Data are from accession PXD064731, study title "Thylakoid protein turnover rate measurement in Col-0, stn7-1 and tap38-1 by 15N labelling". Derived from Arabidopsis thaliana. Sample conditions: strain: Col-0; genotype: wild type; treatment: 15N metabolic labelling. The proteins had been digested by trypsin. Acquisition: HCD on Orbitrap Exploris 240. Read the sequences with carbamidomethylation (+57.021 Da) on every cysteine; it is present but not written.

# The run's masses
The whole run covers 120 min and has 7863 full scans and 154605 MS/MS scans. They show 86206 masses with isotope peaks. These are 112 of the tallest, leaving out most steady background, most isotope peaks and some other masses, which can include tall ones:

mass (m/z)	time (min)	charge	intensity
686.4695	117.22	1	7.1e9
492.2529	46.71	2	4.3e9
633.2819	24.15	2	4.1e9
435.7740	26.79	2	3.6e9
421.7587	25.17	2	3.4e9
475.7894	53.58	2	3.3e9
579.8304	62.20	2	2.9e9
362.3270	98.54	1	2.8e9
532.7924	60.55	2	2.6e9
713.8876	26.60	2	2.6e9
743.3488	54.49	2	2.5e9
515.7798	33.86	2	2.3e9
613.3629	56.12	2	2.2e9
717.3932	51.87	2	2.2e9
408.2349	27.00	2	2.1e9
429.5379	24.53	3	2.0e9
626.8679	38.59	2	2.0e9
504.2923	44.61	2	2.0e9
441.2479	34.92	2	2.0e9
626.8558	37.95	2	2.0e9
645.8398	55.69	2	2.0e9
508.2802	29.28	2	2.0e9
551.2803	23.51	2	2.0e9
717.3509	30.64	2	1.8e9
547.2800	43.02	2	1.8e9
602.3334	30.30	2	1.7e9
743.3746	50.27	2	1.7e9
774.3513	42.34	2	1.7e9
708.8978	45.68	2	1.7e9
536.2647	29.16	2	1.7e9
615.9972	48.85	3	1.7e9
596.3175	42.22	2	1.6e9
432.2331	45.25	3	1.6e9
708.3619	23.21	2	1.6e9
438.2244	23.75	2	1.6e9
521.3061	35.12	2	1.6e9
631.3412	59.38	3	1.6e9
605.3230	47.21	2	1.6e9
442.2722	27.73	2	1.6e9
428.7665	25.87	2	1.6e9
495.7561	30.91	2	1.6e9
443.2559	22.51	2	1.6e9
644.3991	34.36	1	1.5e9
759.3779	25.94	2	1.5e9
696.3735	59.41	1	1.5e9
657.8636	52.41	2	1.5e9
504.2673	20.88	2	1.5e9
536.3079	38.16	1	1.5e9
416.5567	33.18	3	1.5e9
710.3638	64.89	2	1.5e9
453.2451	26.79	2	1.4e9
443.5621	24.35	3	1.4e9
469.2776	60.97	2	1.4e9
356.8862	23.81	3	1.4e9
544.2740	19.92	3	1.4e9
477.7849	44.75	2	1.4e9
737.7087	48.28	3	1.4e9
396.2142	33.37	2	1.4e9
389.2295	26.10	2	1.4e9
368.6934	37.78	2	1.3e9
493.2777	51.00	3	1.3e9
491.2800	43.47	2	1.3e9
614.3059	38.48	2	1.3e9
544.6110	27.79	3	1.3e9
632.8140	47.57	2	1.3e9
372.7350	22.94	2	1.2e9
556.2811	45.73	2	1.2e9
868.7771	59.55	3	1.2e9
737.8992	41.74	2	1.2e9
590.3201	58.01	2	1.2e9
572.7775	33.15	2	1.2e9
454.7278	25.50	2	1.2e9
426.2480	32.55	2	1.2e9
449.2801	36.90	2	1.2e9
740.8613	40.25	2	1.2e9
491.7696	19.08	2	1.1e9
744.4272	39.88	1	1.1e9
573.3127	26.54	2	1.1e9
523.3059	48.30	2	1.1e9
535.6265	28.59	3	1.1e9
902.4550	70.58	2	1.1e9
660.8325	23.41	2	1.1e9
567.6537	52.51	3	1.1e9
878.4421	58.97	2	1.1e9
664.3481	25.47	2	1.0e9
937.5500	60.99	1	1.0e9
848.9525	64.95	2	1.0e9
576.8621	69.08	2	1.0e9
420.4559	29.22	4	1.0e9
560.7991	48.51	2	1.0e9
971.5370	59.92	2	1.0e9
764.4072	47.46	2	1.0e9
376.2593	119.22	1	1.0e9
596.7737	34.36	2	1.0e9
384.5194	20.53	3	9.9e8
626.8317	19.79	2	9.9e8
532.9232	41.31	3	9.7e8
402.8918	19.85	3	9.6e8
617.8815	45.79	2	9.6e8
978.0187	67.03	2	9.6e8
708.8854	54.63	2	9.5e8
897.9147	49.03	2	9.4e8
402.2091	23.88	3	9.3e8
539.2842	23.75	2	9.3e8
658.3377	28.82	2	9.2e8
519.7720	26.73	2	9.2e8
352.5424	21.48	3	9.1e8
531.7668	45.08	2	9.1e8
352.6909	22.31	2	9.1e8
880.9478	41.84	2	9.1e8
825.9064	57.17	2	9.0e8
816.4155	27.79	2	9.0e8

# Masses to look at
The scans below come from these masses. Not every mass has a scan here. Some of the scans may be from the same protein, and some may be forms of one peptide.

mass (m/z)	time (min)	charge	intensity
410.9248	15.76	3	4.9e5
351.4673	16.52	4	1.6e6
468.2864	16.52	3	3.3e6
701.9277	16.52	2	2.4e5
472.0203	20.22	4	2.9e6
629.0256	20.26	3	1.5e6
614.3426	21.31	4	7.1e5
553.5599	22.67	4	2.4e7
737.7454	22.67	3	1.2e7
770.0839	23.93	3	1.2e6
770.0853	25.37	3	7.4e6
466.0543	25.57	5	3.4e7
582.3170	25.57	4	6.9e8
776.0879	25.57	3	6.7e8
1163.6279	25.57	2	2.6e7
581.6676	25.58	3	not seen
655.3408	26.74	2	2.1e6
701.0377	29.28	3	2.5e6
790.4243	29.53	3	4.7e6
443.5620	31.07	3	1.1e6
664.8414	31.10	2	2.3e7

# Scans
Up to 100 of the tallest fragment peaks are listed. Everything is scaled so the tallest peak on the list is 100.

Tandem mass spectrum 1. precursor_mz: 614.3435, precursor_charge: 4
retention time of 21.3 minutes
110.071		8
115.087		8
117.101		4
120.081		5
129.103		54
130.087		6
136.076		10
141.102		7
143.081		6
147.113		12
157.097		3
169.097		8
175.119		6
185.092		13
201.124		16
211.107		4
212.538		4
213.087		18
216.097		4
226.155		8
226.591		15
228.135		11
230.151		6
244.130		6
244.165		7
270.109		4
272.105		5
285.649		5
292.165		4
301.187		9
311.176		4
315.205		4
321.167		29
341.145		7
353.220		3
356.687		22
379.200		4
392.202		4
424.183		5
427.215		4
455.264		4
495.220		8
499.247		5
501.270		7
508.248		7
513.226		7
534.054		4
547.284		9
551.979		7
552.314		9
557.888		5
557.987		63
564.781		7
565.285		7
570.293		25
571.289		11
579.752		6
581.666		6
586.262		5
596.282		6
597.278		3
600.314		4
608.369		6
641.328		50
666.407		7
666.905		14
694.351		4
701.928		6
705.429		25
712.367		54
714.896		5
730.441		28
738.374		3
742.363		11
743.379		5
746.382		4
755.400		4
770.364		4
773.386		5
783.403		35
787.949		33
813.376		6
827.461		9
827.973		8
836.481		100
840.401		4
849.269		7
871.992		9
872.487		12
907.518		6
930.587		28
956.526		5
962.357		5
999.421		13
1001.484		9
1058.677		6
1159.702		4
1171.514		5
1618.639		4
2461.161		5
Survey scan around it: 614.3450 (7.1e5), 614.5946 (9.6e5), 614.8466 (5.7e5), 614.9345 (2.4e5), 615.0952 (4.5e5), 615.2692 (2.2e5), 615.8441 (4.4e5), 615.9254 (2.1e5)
Peak labels:
115.087 → int(AA-CO)
129.103 → y1-H2O
130.087 → y1-NH3
141.102 → int(PA-CO)
143.081 → int(AA)
147.113 → y1
157.097 → int(SP-CO)
169.097 → int(PA)
185.092 → int(SP)
213.087 → int(PD)
226.155 → y2-H2O
230.151 → int(TK)
244.130 → b2
244.165 → y2
270.109 → int(PDG)
285.649 → b6^2
292.165 → int(PPP)
301.187 → y3
321.167 → b7^2
341.145 → int(APDG)
353.220 → y7^2
356.687 → b8^2
392.202 → b9^2
499.247 → b5
557.987 → y17^3
570.293 → b6
581.666 → y18^3
608.369 → y6
641.328 → b7
666.407 → y13^2
694.351 → b8-H2O
701.928 → y14^2
705.429 → y7
712.367 → b8
730.441 → y15^2
783.403 → b9
787.949 → y16^2
827.461 → y17-H2O^2
827.973 → y17-NH3^2
836.481 → y17^2
871.992 → y18^2
872.487 → y18^2 M+1
907.518 → y19^2
930.587 → y9
1058.677 → y10
1159.702 → y11
What it could be:
* KDSPAAAAAPDGATATKPKPPPIGPK (99%)

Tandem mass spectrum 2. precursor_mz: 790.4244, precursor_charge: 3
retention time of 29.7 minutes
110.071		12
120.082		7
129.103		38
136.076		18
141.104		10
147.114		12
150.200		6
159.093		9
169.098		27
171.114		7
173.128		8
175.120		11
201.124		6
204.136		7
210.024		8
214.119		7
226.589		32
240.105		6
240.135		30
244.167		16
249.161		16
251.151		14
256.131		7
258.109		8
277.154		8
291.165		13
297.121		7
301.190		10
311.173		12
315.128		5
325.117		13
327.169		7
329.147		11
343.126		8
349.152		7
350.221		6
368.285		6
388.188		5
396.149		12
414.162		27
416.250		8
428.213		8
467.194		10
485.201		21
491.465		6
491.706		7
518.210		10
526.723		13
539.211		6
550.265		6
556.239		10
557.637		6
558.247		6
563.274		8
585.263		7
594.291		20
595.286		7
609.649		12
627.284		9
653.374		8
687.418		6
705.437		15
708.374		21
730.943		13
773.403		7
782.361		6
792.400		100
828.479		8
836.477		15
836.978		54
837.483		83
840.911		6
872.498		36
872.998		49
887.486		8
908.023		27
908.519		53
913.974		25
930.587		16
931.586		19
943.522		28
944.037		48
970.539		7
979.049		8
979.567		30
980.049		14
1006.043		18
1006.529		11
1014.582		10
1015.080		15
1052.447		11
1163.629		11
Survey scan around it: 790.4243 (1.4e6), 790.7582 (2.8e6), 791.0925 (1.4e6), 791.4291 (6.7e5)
Peak labels: no ion series assigned
What it could be: no peptide assigned

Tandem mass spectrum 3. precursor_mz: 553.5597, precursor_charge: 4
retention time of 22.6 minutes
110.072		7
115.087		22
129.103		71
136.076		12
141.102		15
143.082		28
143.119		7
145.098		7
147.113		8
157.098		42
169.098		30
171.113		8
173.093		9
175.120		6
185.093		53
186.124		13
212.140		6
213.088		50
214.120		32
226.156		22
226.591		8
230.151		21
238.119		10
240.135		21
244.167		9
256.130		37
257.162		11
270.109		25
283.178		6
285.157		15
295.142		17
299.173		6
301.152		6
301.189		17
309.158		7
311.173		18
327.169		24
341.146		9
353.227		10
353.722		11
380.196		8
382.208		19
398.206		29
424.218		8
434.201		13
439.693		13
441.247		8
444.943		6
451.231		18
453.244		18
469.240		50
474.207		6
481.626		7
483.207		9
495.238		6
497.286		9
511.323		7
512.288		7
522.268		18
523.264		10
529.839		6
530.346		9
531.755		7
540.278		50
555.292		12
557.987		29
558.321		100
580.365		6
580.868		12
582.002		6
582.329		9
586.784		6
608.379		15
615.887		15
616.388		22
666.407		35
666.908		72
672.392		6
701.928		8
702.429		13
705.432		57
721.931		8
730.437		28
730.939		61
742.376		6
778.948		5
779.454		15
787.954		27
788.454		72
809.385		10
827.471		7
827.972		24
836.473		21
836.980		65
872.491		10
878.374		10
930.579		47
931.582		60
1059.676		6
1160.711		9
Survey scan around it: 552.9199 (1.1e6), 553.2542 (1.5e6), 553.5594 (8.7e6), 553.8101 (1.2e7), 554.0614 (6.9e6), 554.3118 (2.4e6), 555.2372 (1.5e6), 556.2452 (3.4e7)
Compared with scan 1, this peptide measures about 243.14 Da lighter. Recurring here: that scan's y7, y9, y13^2, y14^2, y15^2, y16^2, y17^2 and y17^3. Moved by the same mass: that scan's b8 to 469.240 (b6 here), b9 to 540.278 (b7 here).
Peak labels:
129.103 → y1-H2O
147.113 → y1
157.098 → a2
185.093 → b2
214.120 → int(AAA)
226.156 → y2-H2O
238.119 → b3-H2O
240.135 → int(PAA)
244.167 → y2
256.130 → b3
270.109 → int(PDG)
283.178 → y3-H2O
285.157 → int(AAAA)
299.173 → a4
301.152 → int(GATA)
301.189 → y3
309.158 → b4-H2O
311.173 → int(PAAA)
327.169 → b4
341.146 → int(APDG)
380.196 → b5-H2O
382.208 → int(PAAAA)
398.206 → b5
441.247 → a6
451.231 → b6-H2O
453.244 → int(PAAAAA)
469.240 → b6
511.323 → y5
512.288 → a7
522.268 → b7-H2O
529.839 → y10^2
540.278 → b7
557.987 → y17^3
580.365 → y11^2
608.379 → y6
615.887 → y12^2
616.388 → y12^2 M+1
666.407 → y13^2
701.928 → y14^2
705.432 → y7
721.931 → y15-NH3^2
730.437 → y15^2
778.948 → y16-H2O^2
787.954 → y16^2
809.385 → b10
827.471 → y17-H2O^2
827.972 → y17-NH3^2
836.473 → y17^2
930.579 → y9
What it could be:
* SPAAAAAPDGATATKPKPPPIGPK (99%)

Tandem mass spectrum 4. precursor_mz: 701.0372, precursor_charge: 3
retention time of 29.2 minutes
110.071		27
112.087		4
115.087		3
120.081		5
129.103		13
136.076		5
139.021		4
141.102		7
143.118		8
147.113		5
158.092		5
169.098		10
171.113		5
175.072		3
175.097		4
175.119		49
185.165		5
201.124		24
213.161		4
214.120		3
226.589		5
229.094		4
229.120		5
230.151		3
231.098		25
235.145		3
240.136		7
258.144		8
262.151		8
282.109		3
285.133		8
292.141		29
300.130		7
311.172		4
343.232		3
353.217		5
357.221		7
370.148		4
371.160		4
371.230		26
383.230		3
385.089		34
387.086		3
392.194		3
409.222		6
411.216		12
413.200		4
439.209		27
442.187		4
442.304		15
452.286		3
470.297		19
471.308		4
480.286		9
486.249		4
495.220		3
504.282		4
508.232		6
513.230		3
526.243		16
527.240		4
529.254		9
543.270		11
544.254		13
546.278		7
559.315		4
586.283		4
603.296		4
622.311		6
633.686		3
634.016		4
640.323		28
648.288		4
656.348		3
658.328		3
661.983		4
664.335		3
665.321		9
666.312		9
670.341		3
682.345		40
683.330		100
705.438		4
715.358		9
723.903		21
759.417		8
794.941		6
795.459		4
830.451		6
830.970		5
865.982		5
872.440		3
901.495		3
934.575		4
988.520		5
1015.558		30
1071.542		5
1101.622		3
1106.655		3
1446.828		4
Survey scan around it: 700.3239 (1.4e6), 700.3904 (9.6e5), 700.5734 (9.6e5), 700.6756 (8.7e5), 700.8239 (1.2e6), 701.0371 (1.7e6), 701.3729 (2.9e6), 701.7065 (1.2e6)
Peak labels:
171.113 → y2-H2O
175.072 → a2
282.109 → b3-H2O
353.217 → y7^2
371.160 → b4
383.230 → y4
442.187 → b5
480.286 → y5
495.220 → b6-H2O
513.230 → b6
633.686 → y21^3
634.016 → y21^3 M+1
705.438 → y7
723.903 → y15^2
759.417 → y16^2
794.941 → y17^2
830.451 → y18^2
865.982 → y19^2
901.495 → y20^2
934.575 → y9
1106.655 → y11
What it could be:
* DSPAAAAAPDGATATKPKPPPIG (90%)

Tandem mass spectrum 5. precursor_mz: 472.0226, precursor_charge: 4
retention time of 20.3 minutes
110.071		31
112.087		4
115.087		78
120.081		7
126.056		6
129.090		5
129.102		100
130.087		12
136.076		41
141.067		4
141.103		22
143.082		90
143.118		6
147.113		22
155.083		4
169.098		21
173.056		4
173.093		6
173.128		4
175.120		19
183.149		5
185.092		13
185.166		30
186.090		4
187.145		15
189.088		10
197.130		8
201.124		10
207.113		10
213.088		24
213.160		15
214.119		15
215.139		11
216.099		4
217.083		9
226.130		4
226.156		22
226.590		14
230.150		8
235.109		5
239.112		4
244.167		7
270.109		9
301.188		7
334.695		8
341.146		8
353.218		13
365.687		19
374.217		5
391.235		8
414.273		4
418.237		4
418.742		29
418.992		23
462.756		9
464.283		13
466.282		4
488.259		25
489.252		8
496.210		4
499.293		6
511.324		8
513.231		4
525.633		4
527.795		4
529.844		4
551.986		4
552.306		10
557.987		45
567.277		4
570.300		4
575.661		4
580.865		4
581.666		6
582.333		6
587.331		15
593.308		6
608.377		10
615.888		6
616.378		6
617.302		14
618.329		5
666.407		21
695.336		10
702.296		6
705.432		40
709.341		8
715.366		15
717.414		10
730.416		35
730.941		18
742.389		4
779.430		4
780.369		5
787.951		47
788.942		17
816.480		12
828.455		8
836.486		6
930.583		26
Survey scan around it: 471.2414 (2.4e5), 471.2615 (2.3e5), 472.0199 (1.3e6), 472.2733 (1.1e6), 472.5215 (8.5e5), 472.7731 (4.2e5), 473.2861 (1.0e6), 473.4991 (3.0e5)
Against scan 3, the neutral mass is about 326.15 Da lighter. Shared peaks include that scan's y7, y9, y10^2, y12^2, y13^2, y16^2, y17^2 and y17^3.
Peak labels:
115.087 → a2
129.102 → y1-H2O
130.087 → y1-NH3
143.082 → b2
147.113 → y1
214.119 → b3
226.156 → y2-H2O
244.167 → y2
270.109 → int(PDG)
301.188 → y3
341.146 → int(APDG)
353.218 → y7^2
414.273 → y4
418.742 → y17^4
418.992 → y17^4 M+1
511.324 → y5
513.231 → int(PDGATA)
525.633 → y16^3
529.844 → y10^2
557.987 → y17^3
581.666 → y18^3
608.377 → y6
615.888 → y12^2
666.407 → y13^2
705.432 → y7
779.430 → y16-NH3^2
787.951 → y16^2
836.486 → y17^2
930.583 → y9
What it could be:
* AAAPDGATATKPKPPPIGPK (99%)

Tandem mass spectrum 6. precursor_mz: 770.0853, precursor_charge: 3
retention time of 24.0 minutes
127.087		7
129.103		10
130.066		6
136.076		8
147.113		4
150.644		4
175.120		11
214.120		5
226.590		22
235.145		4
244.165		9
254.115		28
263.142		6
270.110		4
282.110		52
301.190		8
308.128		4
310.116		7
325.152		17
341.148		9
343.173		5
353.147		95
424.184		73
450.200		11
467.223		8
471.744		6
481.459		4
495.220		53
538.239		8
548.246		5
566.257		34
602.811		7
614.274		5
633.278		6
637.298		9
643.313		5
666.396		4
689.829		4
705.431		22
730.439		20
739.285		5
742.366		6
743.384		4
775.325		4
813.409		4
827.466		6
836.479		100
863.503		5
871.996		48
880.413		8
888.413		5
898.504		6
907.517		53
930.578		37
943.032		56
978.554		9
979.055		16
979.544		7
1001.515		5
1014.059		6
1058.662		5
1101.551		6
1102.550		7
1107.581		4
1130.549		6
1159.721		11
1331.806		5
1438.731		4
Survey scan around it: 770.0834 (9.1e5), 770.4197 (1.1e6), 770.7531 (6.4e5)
Against scan 3, the neutral mass is about 97.02 Da heavier. The peaks in common include scan 3's y1, y2, y3, y7, y9, y13^2, y15^2 and y17^2. Shifted by that mass: that scan's b2 to 282.110 (b3 here), b3 to 353.147 (b4 here), b4 to 424.184 (b5 here), b5 to 495.220 (b6 here), b6 to 566.257 (b7 here).
Peak labels:
129.103 → y1-H2O
147.113 → y1
214.120 → int(AAA)
244.165 → y2
254.115 → a3
270.110 → int(PDG)
282.110 → b3
301.190 → y3
325.152 → a4
341.148 → int(APDG)
353.147 → b4
424.184 → b5
467.223 → a6
495.220 → b6
548.246 → b7-H2O
566.257 → b7
637.298 → b8
666.396 → y13^2
689.829 → b16^2
705.431 → y7
730.439 → y15^2
827.466 → y17-H2O^2
836.479 → y17^2
871.996 → y18^2
898.504 → y19-H2O^2
907.517 → y19^2
930.578 → y9
943.032 → y20^2
978.554 → y21^2
979.055 → y21^2 M+1
1014.059 → y22^2
1058.662 → y10
1159.721 → y11
1331.806 → y13
What it could be:
* D(-18.01)SPAAAAAPDGATATKPKPPPIGPK (70%)
* DS(-18.01)PAAAAAPDGATATKPKPPPIGPK (20%)
These differ only in where the modification sits.

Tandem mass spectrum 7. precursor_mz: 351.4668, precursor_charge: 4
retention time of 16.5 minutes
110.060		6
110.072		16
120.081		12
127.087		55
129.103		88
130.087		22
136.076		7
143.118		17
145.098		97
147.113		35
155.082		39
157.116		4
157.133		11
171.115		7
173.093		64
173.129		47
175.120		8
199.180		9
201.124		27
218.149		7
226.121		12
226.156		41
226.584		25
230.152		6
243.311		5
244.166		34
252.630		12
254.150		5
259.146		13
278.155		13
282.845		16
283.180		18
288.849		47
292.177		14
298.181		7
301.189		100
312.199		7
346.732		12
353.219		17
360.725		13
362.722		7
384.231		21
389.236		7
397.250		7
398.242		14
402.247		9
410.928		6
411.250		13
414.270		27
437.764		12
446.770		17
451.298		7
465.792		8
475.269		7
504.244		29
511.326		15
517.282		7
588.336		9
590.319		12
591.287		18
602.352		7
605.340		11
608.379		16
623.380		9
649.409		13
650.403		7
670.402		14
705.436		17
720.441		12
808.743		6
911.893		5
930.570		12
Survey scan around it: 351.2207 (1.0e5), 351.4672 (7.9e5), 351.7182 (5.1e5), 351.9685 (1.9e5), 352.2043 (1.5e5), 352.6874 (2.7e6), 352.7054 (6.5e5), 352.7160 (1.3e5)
Against scan 5, the neutral mass is about 482.22 Da lighter. Recurring here: that scan's y2, y3, y4, y5, y6, y7, y7^2 and y9.
Peak labels:
129.103 → y1-H2O
130.087 → y1-NH3
143.118 → int(IG-CO)
145.098 → a2
147.113 → y1
155.082 → b2-H2O
171.115 → int(IG)
173.093 → b2
226.121 → b3-H2O
226.156 → y2-H2O
230.152 → int(TK)
244.166 → y2
283.180 → y3-H2O
298.181 → b9^3
301.189 → y3
353.219 → y7^2
389.236 → b8-H2O^2
397.250 → y4-NH3
398.242 → b8^2
410.928 → y12^3
414.270 → y4
437.764 → b9-H2O^2
446.770 → b9^2
465.792 → y9^2
511.326 → y5
608.379 → y6
705.436 → y7
930.570 → y9
What it could be:
* ATATKPKPPPIGPK (99%)

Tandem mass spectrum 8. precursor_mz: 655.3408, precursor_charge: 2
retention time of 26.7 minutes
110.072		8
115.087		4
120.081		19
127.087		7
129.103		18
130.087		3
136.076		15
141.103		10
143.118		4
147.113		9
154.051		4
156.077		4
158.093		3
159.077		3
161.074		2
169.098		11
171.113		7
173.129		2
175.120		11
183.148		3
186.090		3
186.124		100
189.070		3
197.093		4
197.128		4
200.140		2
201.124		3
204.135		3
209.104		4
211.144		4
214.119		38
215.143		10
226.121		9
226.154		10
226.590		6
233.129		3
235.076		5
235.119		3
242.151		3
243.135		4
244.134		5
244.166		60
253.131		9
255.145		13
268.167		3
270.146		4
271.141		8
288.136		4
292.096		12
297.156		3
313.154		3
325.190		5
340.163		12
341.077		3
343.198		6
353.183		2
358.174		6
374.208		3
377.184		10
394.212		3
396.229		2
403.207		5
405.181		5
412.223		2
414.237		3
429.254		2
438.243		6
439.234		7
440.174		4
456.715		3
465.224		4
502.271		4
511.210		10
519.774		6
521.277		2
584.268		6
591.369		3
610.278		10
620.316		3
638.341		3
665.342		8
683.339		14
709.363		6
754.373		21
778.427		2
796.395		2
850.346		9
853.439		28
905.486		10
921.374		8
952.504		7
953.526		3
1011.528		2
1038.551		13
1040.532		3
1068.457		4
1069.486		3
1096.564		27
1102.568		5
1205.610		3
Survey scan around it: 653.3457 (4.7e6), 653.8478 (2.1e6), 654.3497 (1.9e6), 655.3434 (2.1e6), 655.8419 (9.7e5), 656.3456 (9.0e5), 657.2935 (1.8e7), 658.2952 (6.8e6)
Peak labels:
129.103 → y1-H2O
130.087 → y1-NH3
143.118 → int(VA-CO)
147.113 → y1
171.113 → int(VA)
186.124 → a2
197.093 → b2-NH3
214.119 → b2
226.154 → y2-H2O
244.166 → y2
253.131 → b3-H2O
271.141 → b3
340.163 → b4-H2O
343.198 → int(VGSV)
358.174 → b4
439.234 → b5-H2O
584.268 → y5
683.339 → y6
754.373 → y7
853.439 → y8
952.504 → y9
1096.564 → y11
What it could be:
* NVGSVVAVD(-18.01)QDPK (50%)
* NVGSVVAVDQD(-18.01)PK (40%)
These differ only in where the modification sits.

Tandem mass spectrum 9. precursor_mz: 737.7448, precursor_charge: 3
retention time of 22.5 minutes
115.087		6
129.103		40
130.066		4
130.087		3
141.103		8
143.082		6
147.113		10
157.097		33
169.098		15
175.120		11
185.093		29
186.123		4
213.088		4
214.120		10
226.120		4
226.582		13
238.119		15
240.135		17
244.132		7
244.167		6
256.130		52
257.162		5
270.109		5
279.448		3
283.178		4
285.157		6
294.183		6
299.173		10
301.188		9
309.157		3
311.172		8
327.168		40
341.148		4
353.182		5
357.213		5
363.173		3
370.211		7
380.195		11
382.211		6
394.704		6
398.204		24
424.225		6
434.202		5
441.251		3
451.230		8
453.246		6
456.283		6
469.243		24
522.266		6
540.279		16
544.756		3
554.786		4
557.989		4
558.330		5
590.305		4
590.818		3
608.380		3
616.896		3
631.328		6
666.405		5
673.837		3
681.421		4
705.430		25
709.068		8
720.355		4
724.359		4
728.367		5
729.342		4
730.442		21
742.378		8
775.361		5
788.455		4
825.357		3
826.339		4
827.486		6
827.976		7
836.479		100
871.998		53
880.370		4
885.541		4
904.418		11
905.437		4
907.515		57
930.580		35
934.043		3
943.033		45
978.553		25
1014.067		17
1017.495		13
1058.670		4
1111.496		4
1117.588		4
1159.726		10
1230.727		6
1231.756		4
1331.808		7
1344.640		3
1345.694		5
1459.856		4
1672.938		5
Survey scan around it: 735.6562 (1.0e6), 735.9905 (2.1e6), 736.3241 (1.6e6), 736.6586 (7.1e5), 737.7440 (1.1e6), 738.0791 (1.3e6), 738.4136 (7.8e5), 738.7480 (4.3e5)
The same neutral mass as scan 3, in a different charge state and at about the same time. Recurring here: scan 3's y2, y3, y6, y7, y9, y13^2, y15^2 and y17^2.
Peak labels:
115.087 → int(AA-CO)
129.103 → y1-H2O
130.087 → y1-NH3
141.103 → int(PA-CO)
143.082 → int(AA)
147.113 → y1
157.097 → a2
169.098 → int(PA)
185.093 → b2
213.088 → int(PD)
214.120 → int(AAA)
226.120 → int(ATA-H2O)
238.119 → b3-H2O
240.135 → int(PAA)
244.132 → int(ATA)
244.167 → y2
256.130 → b3
270.109 → int(PDG)
283.178 → y3-H2O
285.157 → int(AAAA)
299.173 → a4
301.188 → y3
309.157 → b4-H2O
311.172 → int(PAAA)
327.168 → b4
341.148 → int(APDG)
370.211 → a5
380.195 → b5-H2O
382.211 → int(PAAAA)
398.204 → b5
451.230 → b6-H2O
453.246 → int(PAAAAA)
469.243 → b6
522.266 → b7-H2O
540.279 → b7
608.380 → y6
666.405 → y13^2
705.430 → y7
730.442 → y15^2
836.479 → y17^2
871.998 → y18^2
907.515 → y19^2
930.580 → y9
943.033 → y20^2
978.553 → y21^2
1014.067 → y22^2
1058.670 → y10
1159.726 → y11
1331.808 → y13
1459.856 → y15
What it could be:
* SPAAAAAPDGATATKPKPPPIGPK (99%)

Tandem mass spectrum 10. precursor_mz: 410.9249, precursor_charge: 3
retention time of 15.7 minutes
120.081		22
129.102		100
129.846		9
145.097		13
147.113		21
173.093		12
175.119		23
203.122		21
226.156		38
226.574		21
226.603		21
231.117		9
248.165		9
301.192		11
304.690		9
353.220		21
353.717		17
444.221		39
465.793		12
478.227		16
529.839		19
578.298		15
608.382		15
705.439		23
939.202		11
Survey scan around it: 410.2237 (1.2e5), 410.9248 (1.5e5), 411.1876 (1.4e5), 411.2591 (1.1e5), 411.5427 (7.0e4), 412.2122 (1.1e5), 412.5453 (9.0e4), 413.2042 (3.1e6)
Compared with scan 7, the neutral mass is about 172.09 Da lighter. Shared peaks include scan 7's b2, y1, y6, y7 and y7^2.
Peak labels:
129.102 → y1-H2O
145.097 → a2
147.113 → y1
173.093 → b2
226.156 → y2-H2O
301.192 → b3
304.690 → y6^2
353.220 → y7^2
465.793 → b9^2
529.839 → y10^2
608.382 → y6
705.439 → y7
What it could be:
* ATKPKPPPIGPK (99%)

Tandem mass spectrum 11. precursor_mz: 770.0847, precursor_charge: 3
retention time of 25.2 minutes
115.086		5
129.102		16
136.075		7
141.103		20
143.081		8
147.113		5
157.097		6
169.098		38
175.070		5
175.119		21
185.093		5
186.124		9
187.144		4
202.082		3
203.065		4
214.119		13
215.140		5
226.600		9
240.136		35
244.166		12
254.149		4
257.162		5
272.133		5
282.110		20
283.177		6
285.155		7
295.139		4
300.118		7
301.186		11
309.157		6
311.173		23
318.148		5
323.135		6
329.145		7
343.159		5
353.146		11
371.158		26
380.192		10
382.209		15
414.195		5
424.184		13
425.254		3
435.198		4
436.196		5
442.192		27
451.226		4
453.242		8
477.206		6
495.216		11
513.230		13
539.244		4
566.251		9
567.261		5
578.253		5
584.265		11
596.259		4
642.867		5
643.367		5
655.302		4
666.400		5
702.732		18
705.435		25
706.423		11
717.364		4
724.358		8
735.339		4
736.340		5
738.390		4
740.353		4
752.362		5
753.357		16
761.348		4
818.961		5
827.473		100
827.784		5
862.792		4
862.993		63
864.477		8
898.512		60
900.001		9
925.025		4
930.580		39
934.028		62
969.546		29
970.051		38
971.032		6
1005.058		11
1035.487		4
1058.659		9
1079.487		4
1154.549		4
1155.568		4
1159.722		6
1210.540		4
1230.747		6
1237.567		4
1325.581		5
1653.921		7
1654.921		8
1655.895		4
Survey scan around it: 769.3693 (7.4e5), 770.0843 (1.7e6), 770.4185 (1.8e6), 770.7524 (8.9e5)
Compared with scan 9, this peptide measures about 97.02 Da heavier. The peaks in common include that scan's y1, y2, y3, y7, y9, y10, y11 and y13^2.
Peak labels:
115.086 → int(AA-CO)
129.102 → y1-H2O
141.103 → int(PA-CO)
143.081 → int(AA)
147.113 → y1
157.097 → int(SP-CO)
169.098 → int(PA)
175.070 → a2
185.093 → int(SP)
203.065 → b2
214.119 → int(AAA)
240.136 → int(PAA)
244.166 → y2
282.110 → b3-H2O
283.177 → y3-H2O
285.155 → int(AAAA)
300.118 → b3
301.186 → y3
311.173 → int(PAAA)
323.135 → int(APD(-18.01)G)
343.159 → a4
353.146 → b4-H2O
371.158 → b4
382.209 → int(PAAAA)
414.195 → a5
424.184 → b5-H2O
442.192 → b5
453.242 → int(PAAAAA)
495.216 → b6-H2O
513.230 → b6
566.251 → b7-H2O
584.265 → b7
655.302 → b8
666.400 → y13^2
702.732 → y23^3
705.435 → y7
724.358 → a9
752.362 → b9
818.961 → y17-NH3^2
827.473 → y17^2
862.993 → y18^2
898.512 → y19^2
925.025 → y20-H2O^2
930.580 → y9
934.028 → y20^2
969.546 → y21^2
970.051 → y21^2 M+1
1005.058 → y22^2
1058.659 → y10
1159.722 → y11
1230.747 → y12
1653.921 → y17
1654.921 → y17 M+1
What it could be:
* DSPAAAAAPD(-18.01)GATATKPKPPPIGPK (80%)

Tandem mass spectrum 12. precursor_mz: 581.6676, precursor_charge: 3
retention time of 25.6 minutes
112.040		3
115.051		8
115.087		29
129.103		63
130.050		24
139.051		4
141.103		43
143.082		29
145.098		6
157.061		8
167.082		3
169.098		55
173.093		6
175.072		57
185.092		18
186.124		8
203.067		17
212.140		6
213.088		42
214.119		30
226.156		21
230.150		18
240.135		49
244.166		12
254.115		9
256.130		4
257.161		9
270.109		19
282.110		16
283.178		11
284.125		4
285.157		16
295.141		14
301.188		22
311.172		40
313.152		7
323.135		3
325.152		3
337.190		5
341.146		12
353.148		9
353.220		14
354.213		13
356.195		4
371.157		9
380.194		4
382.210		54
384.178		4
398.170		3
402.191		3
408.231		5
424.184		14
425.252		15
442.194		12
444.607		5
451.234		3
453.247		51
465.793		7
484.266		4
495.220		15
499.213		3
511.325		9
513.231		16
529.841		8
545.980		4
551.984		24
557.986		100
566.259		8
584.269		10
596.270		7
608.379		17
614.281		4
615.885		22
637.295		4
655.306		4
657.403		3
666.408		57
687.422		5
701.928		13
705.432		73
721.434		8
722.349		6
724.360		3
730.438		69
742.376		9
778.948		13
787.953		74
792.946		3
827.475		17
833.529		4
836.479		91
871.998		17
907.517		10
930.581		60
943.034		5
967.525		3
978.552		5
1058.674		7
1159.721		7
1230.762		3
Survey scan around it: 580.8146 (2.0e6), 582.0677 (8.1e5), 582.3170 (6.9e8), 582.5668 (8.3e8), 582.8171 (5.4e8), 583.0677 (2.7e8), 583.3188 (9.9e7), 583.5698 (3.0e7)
Against scan 5, the neutral mass is about 142.08 Da lighter. The peaks in common include scan 5's y7^2, y9, y10^2, y12^2, y13^2, y16^2, y17^2 and y17^3.
Peak labels:
129.103 → y1-H2O
141.103 → a2
145.098 → int(AT-CO)
169.098 → b2
173.093 → int(AT)
185.092 → int(PD-CO)
212.140 → int(TK-H2O)
213.088 → int(PD)
226.156 → y2-H2O
230.150 → int(TK)
244.166 → y2
256.130 → a3
270.109 → int(PDG)
283.178 → y3-H2O
284.125 → b3
301.188 → y3
313.152 → a4
323.135 → b4-H2O
341.146 → b4
353.220 → y7^2
442.194 → int(PDGAT)
465.793 → y9^2
495.220 → b6-H2O
511.325 → y5
513.231 → b6
529.841 → y10^2
557.986 → y17^3
566.259 → b7-H2O
584.269 → b7
608.379 → y6
615.885 → y12^2
657.403 → y13-H2O^2
666.408 → y13^2
701.928 → y14^2
705.432 → y7
721.434 → y15-H2O^2
730.438 → y15^2
778.948 → y16-H2O^2
787.953 → y16^2
827.475 → y17-H2O^2
833.529 → y8
836.479 → y17^2
871.998 → precursor^2
930.581 → y9
1058.674 → y10
1159.721 → y11
1230.762 → y12
What it could be:
* APDGATATKPKPPPIGPK (99%)

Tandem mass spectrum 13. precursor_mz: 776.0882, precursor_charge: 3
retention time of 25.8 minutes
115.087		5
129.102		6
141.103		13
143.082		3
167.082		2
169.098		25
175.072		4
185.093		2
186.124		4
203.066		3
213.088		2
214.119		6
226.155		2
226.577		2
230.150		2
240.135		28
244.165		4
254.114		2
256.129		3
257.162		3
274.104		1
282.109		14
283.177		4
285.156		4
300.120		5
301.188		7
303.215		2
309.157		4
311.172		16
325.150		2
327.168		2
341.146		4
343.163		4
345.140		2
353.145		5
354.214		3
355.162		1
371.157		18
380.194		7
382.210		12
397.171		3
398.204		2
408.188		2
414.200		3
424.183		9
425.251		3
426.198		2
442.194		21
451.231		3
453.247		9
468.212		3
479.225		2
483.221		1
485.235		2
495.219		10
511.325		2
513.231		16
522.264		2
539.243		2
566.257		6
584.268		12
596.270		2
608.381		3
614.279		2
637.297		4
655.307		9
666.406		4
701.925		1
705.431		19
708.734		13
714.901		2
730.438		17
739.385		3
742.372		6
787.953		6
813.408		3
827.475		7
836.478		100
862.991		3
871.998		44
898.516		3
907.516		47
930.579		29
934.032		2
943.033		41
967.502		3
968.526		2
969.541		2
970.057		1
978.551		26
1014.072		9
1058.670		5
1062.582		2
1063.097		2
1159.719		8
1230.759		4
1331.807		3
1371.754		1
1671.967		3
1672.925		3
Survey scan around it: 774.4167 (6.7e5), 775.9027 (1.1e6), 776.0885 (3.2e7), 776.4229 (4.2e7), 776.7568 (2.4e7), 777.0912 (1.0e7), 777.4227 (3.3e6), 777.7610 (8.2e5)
Relative to scan 9, this peptide measures about 115.03 Da heavier. Shared peaks include scan 9's y13^2, y15^2, y17^2, y18^2, y19^2, y20^2, y21^2 and y22^2. Moved by the same mass: that scan's b2 to 300.120 (b3 here), b3 to 371.157 (b4 here), b4 to 442.194 (b5 here), b5 to 513.231 (b6 here), b6 to 584.268 (b7 here).
Peak labels:
115.087 → int(AA-CO)
129.102 → y1-H2O
141.103 → int(PA-CO)
143.082 → int(AA)
167.082 → int(SP-H2O)
169.098 → int(PA)
175.072 → a2
185.093 → int(SP)
203.066 → b2
213.088 → int(PD)
214.119 → int(AAA)
226.155 → y2-H2O
230.150 → int(TK)
240.135 → int(PAA)
244.165 → y2
256.129 → int(SPA)
282.109 → b3-H2O
283.177 → y3-H2O
285.156 → int(AAAA)
300.120 → b3
301.188 → y3
311.172 → int(PAAA)
327.168 → int(SPAA)
341.146 → int(APDG)
343.163 → a4
345.140 → int(DGAT)
353.145 → b4-H2O
355.162 → int(AAPD)
371.157 → b4
382.210 → int(PAAAA)
414.200 → a5
424.183 → b5-H2O
442.194 → b5
453.247 → int(PAAAAA)
485.235 → a6
495.219 → b6-H2O
511.325 → y5
513.231 → b6
566.257 → b7-H2O
584.268 → b7
608.381 → y6
637.297 → b8-H2O
655.307 → b8
666.406 → y13^2
701.925 → y14^2
705.431 → y7
708.734 → y23^3
730.438 → y15^2
787.953 → y16^2
827.475 → y17-H2O^2
836.478 → y17^2
862.991 → y18-H2O^2
871.998 → y18^2
898.516 → y19-H2O^2
907.516 → y19^2
930.579 → y9
934.032 → y20-H2O^2
943.033 → y20^2
969.541 → y21-H2O^2
978.551 → y21^2
1014.072 → y22^2
1058.670 → y10
1159.719 → y11
1230.759 → y12
1331.807 → y13
What it could be:
* DSPAAAAAPDGATATKPKPPPIGPK (99%)

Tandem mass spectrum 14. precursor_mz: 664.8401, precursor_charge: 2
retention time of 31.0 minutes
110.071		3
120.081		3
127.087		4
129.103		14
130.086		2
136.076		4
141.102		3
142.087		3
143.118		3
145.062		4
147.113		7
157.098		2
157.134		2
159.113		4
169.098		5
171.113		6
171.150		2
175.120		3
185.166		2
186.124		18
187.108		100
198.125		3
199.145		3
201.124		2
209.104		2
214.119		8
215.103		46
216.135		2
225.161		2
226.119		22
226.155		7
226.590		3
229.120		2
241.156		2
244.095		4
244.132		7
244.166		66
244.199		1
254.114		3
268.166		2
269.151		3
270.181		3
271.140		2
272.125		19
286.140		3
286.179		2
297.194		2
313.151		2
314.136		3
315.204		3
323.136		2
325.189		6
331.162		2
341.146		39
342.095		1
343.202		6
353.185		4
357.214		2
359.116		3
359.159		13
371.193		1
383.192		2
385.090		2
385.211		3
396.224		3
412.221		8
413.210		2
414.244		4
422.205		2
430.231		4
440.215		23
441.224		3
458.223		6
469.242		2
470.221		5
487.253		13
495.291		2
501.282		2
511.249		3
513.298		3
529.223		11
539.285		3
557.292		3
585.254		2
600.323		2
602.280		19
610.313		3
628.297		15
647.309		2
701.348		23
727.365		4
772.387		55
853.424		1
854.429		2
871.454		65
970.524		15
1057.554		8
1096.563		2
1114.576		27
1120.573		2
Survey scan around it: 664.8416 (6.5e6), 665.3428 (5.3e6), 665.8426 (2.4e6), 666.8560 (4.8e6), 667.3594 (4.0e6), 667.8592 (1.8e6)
Peak labels:
129.103 → y1-H2O
130.086 → y1-NH3
143.118 → int(VA-CO)
145.062 → int(GS)
147.113 → y1
157.098 → int(VG)
171.113 → int(VA)
171.150 → int(VV-CO)
187.108 → a2
199.145 → int(VV)
215.103 → b2
226.155 → y2-H2O
244.095 → int(DQ)
244.132 → a3
244.166 → y2
254.114 → b3-H2O
268.166 → int(SVV-H2O)
270.181 → int(VVA)
272.125 → b3
286.140 → int(AVD)
286.179 → int(SVV)
331.162 → a4
341.146 → b4-H2O
357.214 → int(SVVA)
359.159 → b4
385.211 → int(VAVD)
430.231 → a5
440.215 → b5-H2O
458.223 → b5
469.242 → y4-H2O
470.221 → y4-NH3
487.253 → y4
539.285 → b6-H2O
557.292 → b6
585.254 → y5-NH3
602.280 → y5
701.348 → y6
772.387 → y7
854.429 → y8-NH3
871.454 → y8
970.524 → y9
1057.554 → y10
1096.563 → y11-H2O
1114.576 → y11
What it could be:
* N(+0.98)VGSVVAVDQDPK (99%)

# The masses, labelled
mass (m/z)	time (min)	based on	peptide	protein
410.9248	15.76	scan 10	ATKPKPPPIGPK	PSAE1
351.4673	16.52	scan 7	ATATKPKPPPIGPK	PSAE1
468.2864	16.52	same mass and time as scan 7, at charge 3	ATATKPKPPPIGPK	PSAE1
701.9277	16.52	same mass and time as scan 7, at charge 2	ATATKPKPPPIGPK	PSAE1
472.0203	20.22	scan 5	AAAPDGATATKPKPPPIGPK	PSAE1
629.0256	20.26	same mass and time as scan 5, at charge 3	AAAPDGATATKPKPPPIGPK	PSAE1
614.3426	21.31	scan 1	KDSPAAAAAPDGATATKPKPPPIGPK	PSAE1
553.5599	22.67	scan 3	SPAAAAAPDGATATKPKPPPIGPK	PSAE1
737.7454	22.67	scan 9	SPAAAAAPDGATATKPKPPPIGPK	PSAE1
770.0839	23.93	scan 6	D(-18.01)SPAAAAAPDGATATKPKPPPIGPK (site uncertain)	PSAE1
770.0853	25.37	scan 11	DSPAAAAAPD(-18.01)GATATKPKPPPIGPK (uncertain)	PSAE1, if the peptide is right
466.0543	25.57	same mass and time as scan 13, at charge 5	DSPAAAAAPDGATATKPKPPPIGPK	PSAE1
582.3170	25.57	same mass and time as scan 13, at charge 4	DSPAAAAAPDGATATKPKPPPIGPK	PSAE1
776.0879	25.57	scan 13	DSPAAAAAPDGATATKPKPPPIGPK	PSAE1
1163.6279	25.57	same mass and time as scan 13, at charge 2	DSPAAAAAPDGATATKPKPPPIGPK	PSAE1
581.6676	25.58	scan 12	APDGATATKPKPPPIGPK	PSAE1
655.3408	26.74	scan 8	NVGSVVAVD(-18.01)QDPK (site uncertain)	PSAE1 (or a close relative)
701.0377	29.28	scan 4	DSPAAAAAPDGATATKPKPPPIG	PSAE1
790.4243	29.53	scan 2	unassigned	-
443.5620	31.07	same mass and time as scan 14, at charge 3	N(+0.98)VGSVVAVDQDPK	PSAE1 (or a close relative)
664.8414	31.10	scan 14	N(+0.98)VGSVVAVDQDPK	PSAE1 (or a close relative)

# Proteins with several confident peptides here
- Scans 1, 3, 4, 5, 6, 7, 8, 9, 10, 12, 13 and 14: 9 peptides of Photosystem I reaction center subunit IV A, chloroplastic (PSAE1, Q9S831). These scans cover residues 57-82 and 99-111 of its 143 residues. 1 of the peptides could also come from a close relative. Scan 11 may belong here too.